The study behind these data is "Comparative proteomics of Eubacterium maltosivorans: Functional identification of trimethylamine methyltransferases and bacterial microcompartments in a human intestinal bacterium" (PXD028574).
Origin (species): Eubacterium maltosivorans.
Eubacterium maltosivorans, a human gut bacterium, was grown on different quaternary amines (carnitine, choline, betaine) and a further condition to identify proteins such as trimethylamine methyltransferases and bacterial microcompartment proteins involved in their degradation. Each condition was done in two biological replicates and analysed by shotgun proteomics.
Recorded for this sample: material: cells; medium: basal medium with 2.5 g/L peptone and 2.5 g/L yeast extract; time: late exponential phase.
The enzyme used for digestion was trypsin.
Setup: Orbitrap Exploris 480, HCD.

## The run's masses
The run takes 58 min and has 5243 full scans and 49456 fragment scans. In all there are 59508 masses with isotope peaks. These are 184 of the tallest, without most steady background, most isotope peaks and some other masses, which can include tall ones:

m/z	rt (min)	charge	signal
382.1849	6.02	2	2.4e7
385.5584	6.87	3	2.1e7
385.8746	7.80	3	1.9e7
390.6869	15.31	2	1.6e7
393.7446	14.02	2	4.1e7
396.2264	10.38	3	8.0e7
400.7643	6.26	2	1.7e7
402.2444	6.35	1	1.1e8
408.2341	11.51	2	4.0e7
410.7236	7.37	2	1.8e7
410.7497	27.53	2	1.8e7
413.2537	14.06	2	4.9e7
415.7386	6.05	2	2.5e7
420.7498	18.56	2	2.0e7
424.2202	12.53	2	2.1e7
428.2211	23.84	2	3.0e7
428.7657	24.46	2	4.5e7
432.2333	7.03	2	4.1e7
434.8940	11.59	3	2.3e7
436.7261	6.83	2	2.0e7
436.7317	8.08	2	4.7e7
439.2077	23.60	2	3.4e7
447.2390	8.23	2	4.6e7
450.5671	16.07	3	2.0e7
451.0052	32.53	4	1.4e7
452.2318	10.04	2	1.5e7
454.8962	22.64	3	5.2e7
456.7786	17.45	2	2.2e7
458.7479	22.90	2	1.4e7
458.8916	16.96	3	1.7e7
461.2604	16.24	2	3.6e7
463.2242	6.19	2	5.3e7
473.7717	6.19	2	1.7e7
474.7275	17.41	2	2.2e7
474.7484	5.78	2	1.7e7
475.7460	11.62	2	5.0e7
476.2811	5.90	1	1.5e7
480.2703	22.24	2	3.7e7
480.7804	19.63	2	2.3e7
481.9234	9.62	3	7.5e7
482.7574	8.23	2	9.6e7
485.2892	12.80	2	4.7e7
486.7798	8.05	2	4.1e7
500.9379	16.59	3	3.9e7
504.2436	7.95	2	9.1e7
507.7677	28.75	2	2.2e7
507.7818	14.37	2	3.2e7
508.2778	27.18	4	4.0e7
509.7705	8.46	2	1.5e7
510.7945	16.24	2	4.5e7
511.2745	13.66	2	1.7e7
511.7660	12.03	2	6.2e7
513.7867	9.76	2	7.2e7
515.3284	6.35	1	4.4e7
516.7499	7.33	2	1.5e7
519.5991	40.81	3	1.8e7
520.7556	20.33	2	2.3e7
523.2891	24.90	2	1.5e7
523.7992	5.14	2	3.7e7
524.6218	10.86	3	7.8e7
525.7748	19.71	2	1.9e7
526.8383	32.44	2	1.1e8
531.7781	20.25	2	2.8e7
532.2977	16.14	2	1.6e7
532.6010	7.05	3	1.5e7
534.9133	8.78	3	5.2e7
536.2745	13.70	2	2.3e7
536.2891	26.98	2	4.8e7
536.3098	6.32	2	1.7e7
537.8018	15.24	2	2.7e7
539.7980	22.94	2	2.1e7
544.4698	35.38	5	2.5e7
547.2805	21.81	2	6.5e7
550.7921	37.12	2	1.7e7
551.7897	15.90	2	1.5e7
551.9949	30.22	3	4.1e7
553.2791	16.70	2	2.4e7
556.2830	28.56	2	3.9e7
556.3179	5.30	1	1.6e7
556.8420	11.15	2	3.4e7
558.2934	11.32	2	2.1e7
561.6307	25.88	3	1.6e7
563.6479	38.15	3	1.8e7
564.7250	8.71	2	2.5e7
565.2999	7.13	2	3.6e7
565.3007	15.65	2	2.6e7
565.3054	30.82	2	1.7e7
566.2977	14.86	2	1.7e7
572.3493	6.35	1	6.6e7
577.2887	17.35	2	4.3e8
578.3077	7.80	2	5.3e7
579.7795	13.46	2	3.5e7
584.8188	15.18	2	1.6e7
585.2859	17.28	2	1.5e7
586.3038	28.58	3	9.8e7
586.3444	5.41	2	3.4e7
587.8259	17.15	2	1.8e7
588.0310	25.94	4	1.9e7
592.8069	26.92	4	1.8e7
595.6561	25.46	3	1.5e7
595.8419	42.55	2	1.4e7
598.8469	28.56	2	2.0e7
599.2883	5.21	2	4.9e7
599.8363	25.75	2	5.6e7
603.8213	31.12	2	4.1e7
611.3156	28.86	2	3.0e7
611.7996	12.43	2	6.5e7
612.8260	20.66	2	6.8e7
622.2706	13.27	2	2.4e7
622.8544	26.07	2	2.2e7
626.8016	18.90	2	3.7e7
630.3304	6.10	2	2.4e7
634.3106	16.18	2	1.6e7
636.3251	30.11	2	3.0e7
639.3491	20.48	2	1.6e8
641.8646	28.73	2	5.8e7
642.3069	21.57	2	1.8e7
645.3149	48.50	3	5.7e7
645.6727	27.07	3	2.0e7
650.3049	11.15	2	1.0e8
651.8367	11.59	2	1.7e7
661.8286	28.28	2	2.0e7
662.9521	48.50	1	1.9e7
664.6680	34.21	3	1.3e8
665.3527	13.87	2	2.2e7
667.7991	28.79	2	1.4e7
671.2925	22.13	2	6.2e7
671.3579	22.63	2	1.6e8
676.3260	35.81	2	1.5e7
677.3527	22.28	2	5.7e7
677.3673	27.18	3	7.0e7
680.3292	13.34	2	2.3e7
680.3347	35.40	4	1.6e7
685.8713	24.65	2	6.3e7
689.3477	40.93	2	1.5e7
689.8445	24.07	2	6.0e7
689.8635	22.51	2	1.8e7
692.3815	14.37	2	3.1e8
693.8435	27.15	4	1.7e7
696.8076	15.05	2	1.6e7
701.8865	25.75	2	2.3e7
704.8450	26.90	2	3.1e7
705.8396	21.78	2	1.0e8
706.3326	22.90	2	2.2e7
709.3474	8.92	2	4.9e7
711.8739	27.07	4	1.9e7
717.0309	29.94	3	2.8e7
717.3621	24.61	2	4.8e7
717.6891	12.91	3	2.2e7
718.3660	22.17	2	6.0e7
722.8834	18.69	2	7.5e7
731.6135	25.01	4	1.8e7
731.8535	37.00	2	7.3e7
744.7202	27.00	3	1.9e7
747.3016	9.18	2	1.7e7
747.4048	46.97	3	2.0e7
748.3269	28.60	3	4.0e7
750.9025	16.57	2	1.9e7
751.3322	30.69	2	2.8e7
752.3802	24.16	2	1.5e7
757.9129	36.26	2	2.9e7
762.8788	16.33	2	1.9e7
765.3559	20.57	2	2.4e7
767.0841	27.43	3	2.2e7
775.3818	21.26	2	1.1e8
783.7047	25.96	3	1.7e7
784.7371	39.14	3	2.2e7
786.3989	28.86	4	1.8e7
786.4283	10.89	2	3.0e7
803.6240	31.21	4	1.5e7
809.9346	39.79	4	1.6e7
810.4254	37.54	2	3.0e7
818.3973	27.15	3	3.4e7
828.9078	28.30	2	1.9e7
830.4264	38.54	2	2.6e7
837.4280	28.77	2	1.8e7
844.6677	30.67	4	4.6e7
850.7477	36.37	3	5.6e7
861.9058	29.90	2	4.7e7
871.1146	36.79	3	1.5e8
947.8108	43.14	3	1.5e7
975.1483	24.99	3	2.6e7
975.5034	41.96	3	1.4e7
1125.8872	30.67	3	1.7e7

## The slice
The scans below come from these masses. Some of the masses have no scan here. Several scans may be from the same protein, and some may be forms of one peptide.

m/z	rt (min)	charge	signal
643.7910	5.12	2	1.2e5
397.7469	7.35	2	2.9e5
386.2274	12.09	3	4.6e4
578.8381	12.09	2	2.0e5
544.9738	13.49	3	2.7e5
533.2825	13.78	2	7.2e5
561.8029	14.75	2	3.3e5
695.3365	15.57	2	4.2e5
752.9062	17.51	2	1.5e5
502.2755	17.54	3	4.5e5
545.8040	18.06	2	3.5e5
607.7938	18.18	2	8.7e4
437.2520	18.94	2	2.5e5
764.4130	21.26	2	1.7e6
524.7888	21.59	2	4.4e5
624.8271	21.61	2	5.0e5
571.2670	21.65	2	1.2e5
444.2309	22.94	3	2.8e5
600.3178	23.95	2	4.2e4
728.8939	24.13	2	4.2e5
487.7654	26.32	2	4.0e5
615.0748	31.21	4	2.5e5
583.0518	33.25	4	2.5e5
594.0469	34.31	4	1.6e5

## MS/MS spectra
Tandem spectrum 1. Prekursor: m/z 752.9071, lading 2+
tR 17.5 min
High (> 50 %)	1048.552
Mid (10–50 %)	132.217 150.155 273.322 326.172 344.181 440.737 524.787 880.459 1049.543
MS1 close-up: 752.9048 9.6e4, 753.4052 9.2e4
Labelled peaks: 326.17: b_3-H2O, 344.18: b_3, 440.74: y_8^2, 524.79: y_10^2, 880.46: y_8, 1048.55: y_10
Leading candidate: ETILPAPESAHAIR, probability 0.60; alternatively another sequence or form, probability 0.40

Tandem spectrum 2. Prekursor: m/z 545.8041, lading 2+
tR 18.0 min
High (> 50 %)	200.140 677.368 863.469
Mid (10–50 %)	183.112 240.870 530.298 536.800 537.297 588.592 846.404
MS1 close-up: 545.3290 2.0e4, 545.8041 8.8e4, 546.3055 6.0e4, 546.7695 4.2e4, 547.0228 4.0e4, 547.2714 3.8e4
Labelled peaks: 200.14: a_2, 530.30: y_4, 536.80: prec-H2O^2, 537.30: prec-NH3^2, 677.37: y_5, 863.47: y_7
Leading candidate: QVSVFIQNR, probability 0.90

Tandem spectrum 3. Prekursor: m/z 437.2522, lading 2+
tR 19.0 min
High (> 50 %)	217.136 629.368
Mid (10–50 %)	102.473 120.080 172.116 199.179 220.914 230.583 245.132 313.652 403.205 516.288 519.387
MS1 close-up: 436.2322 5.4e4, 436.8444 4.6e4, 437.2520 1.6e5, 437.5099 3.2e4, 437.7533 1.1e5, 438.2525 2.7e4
Labelled peaks: 217.14: a_2, 245.13: b_2, 403.21: y_4, 516.29: y_5, 629.37: y_6
Leading candidate: MILIGNGR, probability 0.90

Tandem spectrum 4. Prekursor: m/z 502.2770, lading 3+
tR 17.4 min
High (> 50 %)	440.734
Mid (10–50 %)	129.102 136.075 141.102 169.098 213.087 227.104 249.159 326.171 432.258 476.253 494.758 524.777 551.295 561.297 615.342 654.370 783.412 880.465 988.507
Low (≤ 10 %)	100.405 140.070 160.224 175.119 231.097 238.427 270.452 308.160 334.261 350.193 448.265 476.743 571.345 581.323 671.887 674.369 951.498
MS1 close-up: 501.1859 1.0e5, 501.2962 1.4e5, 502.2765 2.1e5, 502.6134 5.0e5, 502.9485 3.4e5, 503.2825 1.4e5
Labelled peaks: 141.10: PA-CO internal, 169.10: PA internal, 175.12: y_1, 213.09: b_2-H2O, 227.10: PE internal, 231.10: b_2, 326.17: b_3-H2O, 440.73: y_8^2, 476.25: y_9^2, 524.78: y_10^2, 581.32: y_11^2, 654.37: y_6, 783.41: y_7, 880.47: y_8, 951.50: y_9
Leading candidate: ETILPAPESAHAIR, probability 0.99

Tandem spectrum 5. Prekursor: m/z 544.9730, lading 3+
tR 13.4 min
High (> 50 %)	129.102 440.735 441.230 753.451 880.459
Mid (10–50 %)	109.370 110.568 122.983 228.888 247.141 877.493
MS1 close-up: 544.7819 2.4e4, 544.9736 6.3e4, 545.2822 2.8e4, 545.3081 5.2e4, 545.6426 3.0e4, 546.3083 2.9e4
Labelled peaks: 440.74: y_8^2, 753.45: b_7, 880.46: y_8
Leading candidate: KETILPAPESAHAIR, probability 0.60; alternatively another sequence or form, probability 0.40

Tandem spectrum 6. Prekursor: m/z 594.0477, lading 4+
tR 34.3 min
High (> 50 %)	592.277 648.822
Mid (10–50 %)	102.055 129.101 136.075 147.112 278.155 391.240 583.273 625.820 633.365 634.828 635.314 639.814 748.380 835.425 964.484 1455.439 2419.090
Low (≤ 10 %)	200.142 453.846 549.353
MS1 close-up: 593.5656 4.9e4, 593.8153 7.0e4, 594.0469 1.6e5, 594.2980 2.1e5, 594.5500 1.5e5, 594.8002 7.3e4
Labelled peaks: 102.06: a_1, 129.10: y_1-H2O, 147.11: y_1, 278.16: y_2, 391.24: y_3, 583.27: b_10-H2O^2, 592.28: b_10^2, 633.37: y_5, 639.81: b_11-H2O^2, 648.82: b_11^2, 748.38: y_6, 835.43: y_7, 964.48: y_8
Leading candidate: EAFDRELHANLLESDELLMK, probability 0.90

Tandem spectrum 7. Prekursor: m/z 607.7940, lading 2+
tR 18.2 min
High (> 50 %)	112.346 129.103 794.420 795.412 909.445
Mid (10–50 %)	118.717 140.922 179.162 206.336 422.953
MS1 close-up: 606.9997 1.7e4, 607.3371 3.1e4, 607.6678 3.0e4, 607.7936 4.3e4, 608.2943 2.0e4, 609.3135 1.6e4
Labelled peaks: 794.42: y_8, 909.45: y_9
Leading candidate: FGTDGGYTAGLR, probability 0.60; alternatively another sequence or form, probability 0.40

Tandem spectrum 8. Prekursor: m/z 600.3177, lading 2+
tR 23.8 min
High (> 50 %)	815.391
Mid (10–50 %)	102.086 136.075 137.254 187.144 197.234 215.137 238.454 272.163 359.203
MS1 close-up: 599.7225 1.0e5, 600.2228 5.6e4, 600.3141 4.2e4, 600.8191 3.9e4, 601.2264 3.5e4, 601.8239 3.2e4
Labelled peaks: 187.14: a_2, 215.14: b_2, 272.16: b_3, 815.39: y_7
Leading candidate: TLGIPGEDELR, probability 0.90

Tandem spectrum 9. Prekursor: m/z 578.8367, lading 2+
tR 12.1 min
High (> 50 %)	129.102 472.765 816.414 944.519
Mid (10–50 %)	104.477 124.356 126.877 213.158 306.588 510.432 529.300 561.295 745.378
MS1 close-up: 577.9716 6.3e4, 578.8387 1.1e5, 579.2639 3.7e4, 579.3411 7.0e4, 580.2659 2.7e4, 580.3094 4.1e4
Labelled peaks: 213.16: b_2, 529.30: y_9^2, 745.38: y_6, 816.41: y_7, 944.52: y_8
Leading candidate: VLKAEDVNIR, probability 0.90

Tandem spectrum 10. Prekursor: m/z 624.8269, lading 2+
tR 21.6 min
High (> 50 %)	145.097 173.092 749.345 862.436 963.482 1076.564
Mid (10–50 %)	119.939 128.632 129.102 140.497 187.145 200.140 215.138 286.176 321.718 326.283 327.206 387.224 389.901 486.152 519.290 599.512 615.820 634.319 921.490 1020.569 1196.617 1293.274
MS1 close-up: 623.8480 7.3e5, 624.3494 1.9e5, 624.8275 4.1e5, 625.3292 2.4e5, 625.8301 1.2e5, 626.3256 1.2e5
Labelled peaks: 129.10: y_1-H2O, 145.10: a_2, 173.09: b_2, 187.15: LT-CO internal, 215.14: LT internal, 286.18: b_3, 387.22: b_4, 519.29: y_4, 615.82: prec-H2O^2, 634.32: y_5, 749.35: y_6, 862.44: y_7, 963.48: y_8, 1076.56: y_9
Leading candidate: TALTLDDC[Propionamide]VVK, probability 0.70; alternatively another sequence or form, probability 0.30

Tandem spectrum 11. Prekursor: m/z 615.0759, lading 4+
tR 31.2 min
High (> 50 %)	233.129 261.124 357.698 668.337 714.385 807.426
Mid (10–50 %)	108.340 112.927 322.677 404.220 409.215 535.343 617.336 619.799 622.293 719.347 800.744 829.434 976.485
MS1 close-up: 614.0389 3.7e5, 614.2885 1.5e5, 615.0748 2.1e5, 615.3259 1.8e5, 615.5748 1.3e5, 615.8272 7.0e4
Labelled peaks: 233.13: PY-CO internal, 261.12: PY internal, 357.70: y_6^2, 404.22: b_7^2, 617.34: y_5, 668.34: y_11^2, 714.39: y_6, 807.43: b_7, 976.49: y_8
Leading candidate: KAHELDLLTTPYVFDPDQARK, probability 0.90

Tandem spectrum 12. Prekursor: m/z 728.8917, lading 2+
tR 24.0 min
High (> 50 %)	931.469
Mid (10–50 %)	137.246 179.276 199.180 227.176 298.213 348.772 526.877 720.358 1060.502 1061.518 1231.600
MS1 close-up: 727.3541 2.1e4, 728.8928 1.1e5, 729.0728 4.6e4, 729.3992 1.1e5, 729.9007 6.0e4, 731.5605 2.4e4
Labelled peaks: 199.18: a_2, 227.18: b_2, 298.21: b_3, 931.47: y_9, 1060.50: y_10
Leading candidate: IIAVEPASCPSLTR, probability 0.90

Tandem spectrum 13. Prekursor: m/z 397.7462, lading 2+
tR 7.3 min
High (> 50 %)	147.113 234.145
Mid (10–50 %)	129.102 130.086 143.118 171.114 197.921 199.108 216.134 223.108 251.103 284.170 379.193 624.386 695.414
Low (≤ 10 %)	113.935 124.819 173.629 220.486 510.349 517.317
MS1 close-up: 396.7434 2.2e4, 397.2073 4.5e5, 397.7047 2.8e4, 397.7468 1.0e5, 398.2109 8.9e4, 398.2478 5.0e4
Labelled peaks: 129.10: y_1-H2O, 130.09: y_1-NH3, 143.12: a_2, 147.11: y_1, 171.11: b_2, 284.17: y_2, 510.35: y_4, 624.39: y_5, 695.41: y_6
Leading candidate: VANILHK, probability 0.90

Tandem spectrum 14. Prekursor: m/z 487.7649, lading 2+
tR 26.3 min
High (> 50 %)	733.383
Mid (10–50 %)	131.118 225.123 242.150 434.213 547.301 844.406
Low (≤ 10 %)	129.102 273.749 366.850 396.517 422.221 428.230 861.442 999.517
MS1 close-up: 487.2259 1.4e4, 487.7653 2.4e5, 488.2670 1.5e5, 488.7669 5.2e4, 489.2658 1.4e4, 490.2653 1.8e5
Labelled peaks: 225.12: b_2-NH3, 242.15: b_2, 428.23: b_3, 547.30: y_4, 733.38: y_5, 844.41: y_6-NH3, 861.44: y_6
Leading candidate: LQWLMQR, probability 0.99

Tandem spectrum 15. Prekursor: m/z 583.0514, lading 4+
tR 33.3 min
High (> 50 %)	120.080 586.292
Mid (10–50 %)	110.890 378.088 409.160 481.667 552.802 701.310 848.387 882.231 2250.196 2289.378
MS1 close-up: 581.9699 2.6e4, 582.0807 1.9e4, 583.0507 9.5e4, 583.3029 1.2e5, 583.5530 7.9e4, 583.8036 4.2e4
Labelled peaks: 120.08: Imm-F, 552.80: b_10-H2O^2, 586.29: y_5, 701.31: y_6, 848.39: y_7
Leading candidate: KAHELDLLTTPYVFDPDQAR, probability 0.60; alternatively another sequence or form, probability 0.40

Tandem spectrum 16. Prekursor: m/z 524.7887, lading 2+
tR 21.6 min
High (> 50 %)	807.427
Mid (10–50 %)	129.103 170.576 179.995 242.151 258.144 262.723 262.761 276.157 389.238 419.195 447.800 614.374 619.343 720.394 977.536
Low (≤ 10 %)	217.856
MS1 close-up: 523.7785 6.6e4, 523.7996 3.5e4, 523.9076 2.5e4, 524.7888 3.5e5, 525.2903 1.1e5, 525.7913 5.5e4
Labelled peaks: 129.10: y_1-H2O, 242.15: b_3, 258.14: y_2-H2O, 276.16: y_2, 389.24: y_3, 419.20: STMV internal, 619.34: y_5, 720.39: y_6, 807.43: y_7, 977.54: y_9
Leading candidate: AGLSTMVLEK, probability 0.99

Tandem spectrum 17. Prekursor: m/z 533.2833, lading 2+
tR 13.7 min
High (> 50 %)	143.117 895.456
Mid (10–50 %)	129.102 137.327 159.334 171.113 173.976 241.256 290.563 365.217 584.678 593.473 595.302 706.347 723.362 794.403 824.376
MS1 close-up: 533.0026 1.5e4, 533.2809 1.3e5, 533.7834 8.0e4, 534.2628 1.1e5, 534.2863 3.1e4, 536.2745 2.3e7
Labelled peaks: 129.10: y_1-H2O, 143.12: a_2, 171.11: b_2, 365.22: y_3, 595.30: y_5, 706.35: y_6-NH3, 723.36: y_6, 794.40: y_7, 895.46: y_8
Leading candidate: GITAQTEAFK, probability 0.99

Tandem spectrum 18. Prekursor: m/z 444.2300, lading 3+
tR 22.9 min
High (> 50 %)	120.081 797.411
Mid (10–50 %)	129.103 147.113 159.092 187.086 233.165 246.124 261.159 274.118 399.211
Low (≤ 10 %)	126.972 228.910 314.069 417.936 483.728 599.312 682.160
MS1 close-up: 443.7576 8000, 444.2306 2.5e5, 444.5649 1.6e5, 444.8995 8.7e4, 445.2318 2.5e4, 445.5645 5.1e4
Labelled peaks: 120.08: Imm-F, 129.10: y_1-H2O, 147.11: y_1, 159.09: Imm-W, 233.17: a_2, 246.12: SW-CO internal, 261.16: b_2, 274.12: SW internal, 399.21: y_7^2, 599.31: y_5, 797.41: y_7
Leading candidate: FLSWPTHESVK, probability 0.80; alternatively another sequence or form, probability 0.20

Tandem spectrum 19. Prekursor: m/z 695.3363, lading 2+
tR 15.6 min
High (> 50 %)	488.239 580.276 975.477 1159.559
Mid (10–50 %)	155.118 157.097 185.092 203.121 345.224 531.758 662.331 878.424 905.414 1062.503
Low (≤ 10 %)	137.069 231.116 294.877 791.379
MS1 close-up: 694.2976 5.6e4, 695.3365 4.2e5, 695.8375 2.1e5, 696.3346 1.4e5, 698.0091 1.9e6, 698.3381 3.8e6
Labelled peaks: 157.10: PS-CO internal, 185.09: PS internal, 203.12: a_2, 231.12: b_2, 345.22: y_3, 488.24: y_9^2, 531.76: y_10^2, 580.28: y_11^2, 791.38: y_7, 878.42: y_8, 975.48: y_9, 1062.50: y_10, 1159.56: y_11
Leading candidate: VMPSPSETTDIGR, probability 0.99

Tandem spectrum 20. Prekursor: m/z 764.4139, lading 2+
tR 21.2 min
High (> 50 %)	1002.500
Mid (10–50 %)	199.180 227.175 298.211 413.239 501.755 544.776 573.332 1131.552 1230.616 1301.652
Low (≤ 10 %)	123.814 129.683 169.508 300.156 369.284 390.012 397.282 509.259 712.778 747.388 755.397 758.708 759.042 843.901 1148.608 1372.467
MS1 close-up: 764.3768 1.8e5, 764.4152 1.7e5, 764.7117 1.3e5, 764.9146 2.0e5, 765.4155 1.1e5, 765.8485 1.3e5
Labelled peaks: 199.18: a_2, 227.18: b_2, 298.21: b_3, 300.16: AVE internal, 369.28: a_4, 397.28: b_4, 413.24: IAVE internal, 501.76: y_9^2, 573.33: y_5, 747.39: y_6, 755.40: prec-H2O^2, 1002.50: y_9, 1131.55: y_10, 1230.62: y_11, 1301.65: y_12
Leading candidate: IIAVEPASC[Propionamide]PSLTR, probability 0.40; alternatively another sequence or form, probability 0.60

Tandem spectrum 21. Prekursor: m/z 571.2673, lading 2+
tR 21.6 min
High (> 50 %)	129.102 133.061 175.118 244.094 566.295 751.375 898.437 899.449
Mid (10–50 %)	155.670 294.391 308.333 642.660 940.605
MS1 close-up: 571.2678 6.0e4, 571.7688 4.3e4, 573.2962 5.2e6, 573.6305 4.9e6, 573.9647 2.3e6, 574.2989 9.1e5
Labelled peaks: 175.12: y_1, 244.09: b_2, 566.30: y_4, 751.38: y_6, 898.44: y_7
Leading candidate: DQFNAYLDR, probability 0.99

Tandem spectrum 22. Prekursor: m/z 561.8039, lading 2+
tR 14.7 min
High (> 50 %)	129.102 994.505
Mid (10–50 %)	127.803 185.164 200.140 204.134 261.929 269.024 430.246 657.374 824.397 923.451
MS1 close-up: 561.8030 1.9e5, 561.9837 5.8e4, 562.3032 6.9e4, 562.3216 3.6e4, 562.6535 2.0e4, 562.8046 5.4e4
Labelled peaks: 129.10: y_1-H2O, 200.14: b_2, 204.13: y_2, 430.25: b_4, 657.37: b_6, 824.40: y_7, 923.45: y_8, 994.51: y_9
Leading candidate: KAVMQVFDGK, probability 0.99

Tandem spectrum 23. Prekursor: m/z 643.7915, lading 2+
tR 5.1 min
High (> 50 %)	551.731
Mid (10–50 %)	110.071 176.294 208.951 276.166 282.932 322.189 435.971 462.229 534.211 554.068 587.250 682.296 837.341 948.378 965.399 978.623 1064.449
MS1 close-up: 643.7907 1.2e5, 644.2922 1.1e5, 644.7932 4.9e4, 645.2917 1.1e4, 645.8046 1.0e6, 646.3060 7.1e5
Labelled peaks: 110.07: Imm-H, 276.17: y_2, 322.19: b_3, 462.23: y_4, 551.73: y_9^2, 587.25: y_10^2, 837.34: y_7, 948.38: y_8-NH3, 965.40: y_8
Leading candidate: LAHQEMDGETR, probability 0.99

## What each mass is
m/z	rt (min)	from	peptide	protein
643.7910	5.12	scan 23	LAHQEMDGETR	tryptophan synthase (A0A4P9CFC6)
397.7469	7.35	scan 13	VANILHK	Putative aminohydrolase SsnA (A0A2A5TAC3)
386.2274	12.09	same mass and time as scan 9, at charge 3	VLKAEDVNIR	ACT domain-containing protein (A0A4P9CBN9)
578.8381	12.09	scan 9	VLKAEDVNIR	ACT domain-containing protein (A0A4P9CBN9)
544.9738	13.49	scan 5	KETILPAPESAHAIR (uncertain)	tryptophan synthase (A0A4P9CFC6), if the peptide is right
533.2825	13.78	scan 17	GITAQTEAFK	Phosphoenolpyruvate hydrolase family protein (A0A4P9C8R2)
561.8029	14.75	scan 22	KAVMQVFDGK	tryptophan synthase (A0A4P9CFC6)
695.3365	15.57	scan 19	VMPSPSETTDIGR	tryptophan synthase (A0A4P9CFC6)
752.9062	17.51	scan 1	ETILPAPESAHAIR (uncertain)	tryptophan synthase (A0A4P9CFC6), if the peptide is right
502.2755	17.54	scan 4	ETILPAPESAHAIR	tryptophan synthase (A0A4P9CFC6)
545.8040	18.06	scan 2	QVSVFIQNR	ACT domain-containing protein (A0A4P9CBN9)
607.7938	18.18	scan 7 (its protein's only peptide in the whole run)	FGTDGGYTAGLR (uncertain)	Peptidase M20 dimerisation domain-containing protein (A0A4V1GM09), if the peptide is right (rests on one peptide)
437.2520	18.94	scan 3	MILIGNGR	Putative aminohydrolase SsnA (A0A2A5TAC3)
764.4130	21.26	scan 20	IIAVEPASC[Propionamide]PSLTR (only a guess)	tryptophan synthase (A0A4P9CFC6), if the peptide is right
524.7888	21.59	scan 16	AGLSTMVLEK	trxB
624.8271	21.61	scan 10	TALTLDDC[Propionamide]VVK (uncertain)	Phosphoenolpyruvate hydrolase family protein (A0A4P9C8R2), if the peptide is right
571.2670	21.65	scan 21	DQFNAYLDR	MarR family transcriptional regulator (A0A4P9C3K2)
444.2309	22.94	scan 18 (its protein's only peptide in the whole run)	FLSWPTHESVK (uncertain)	N-acetyltransferase (A0A4P9C433), if the peptide is right (rests on one peptide)
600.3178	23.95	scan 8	TLGIPGEDELR	trxB
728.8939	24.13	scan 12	IIAVEPASCPSLTR	tryptophan synthase (A0A4P9CFC6)
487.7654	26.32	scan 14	LQWLMQR	MarR family transcriptional regulator (A0A4P9C3K2)
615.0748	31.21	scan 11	KAHELDLLTTPYVFDPDQARK	Phosphoenolpyruvate hydrolase family protein (A0A4P9C8R2)
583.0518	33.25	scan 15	KAHELDLLTTPYVFDPDQAR (uncertain)	Phosphoenolpyruvate hydrolase family protein (A0A4P9C8R2), if the peptide is right
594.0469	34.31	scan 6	EAFDRELHANLLESDELLMK	ACT domain-containing protein (A0A4P9CBN9)

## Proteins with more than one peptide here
- Scans 2, 6 and 9: 3 peptides of ACT domain-containing protein (CPZ25_017685, A0A4P9CBN9). These scans cover residues 4-12, 22-31 and 126-145 of its 145 residues.
- Scans 3 and 13: 2 peptides of Putative aminohydrolase SsnA (CPZ25_004575, A0A2A5TAC3). These scans cover residues 1-8 and 323-329 of its 444 residues.
- Scans 4, 12, 19, 22 and 23: 5 peptides of tryptophan synthase (CPZ25_019830, A0A4P9CFC6). These scans cover residues 55-65, 174-196, 292-305 and 380-393 of its 459 residues. Scans 1, 5 and 20 may belong here too.
- Scans 8 and 16: 2 peptides of Thioredoxin reductase (trxB, A0A4P9CAV6). These scans cover residues 27-36 and 118-128 of its 311 residues.
- Scans 11 and 17: 2 peptides of Phosphoenolpyruvate hydrolase family protein (CPZ25_011260, A0A4P9C8R2). These scans cover residues 151-171 and 263-272 of its 276 residues. Scans 10 and 15 may belong here too.
- Scans 14 and 21: 2 peptides of MarR family transcriptional regulator (CPZ25_000930, A0A4P9C3K2). These scans cover residues 15-21 and 127-135 of its 207 residues.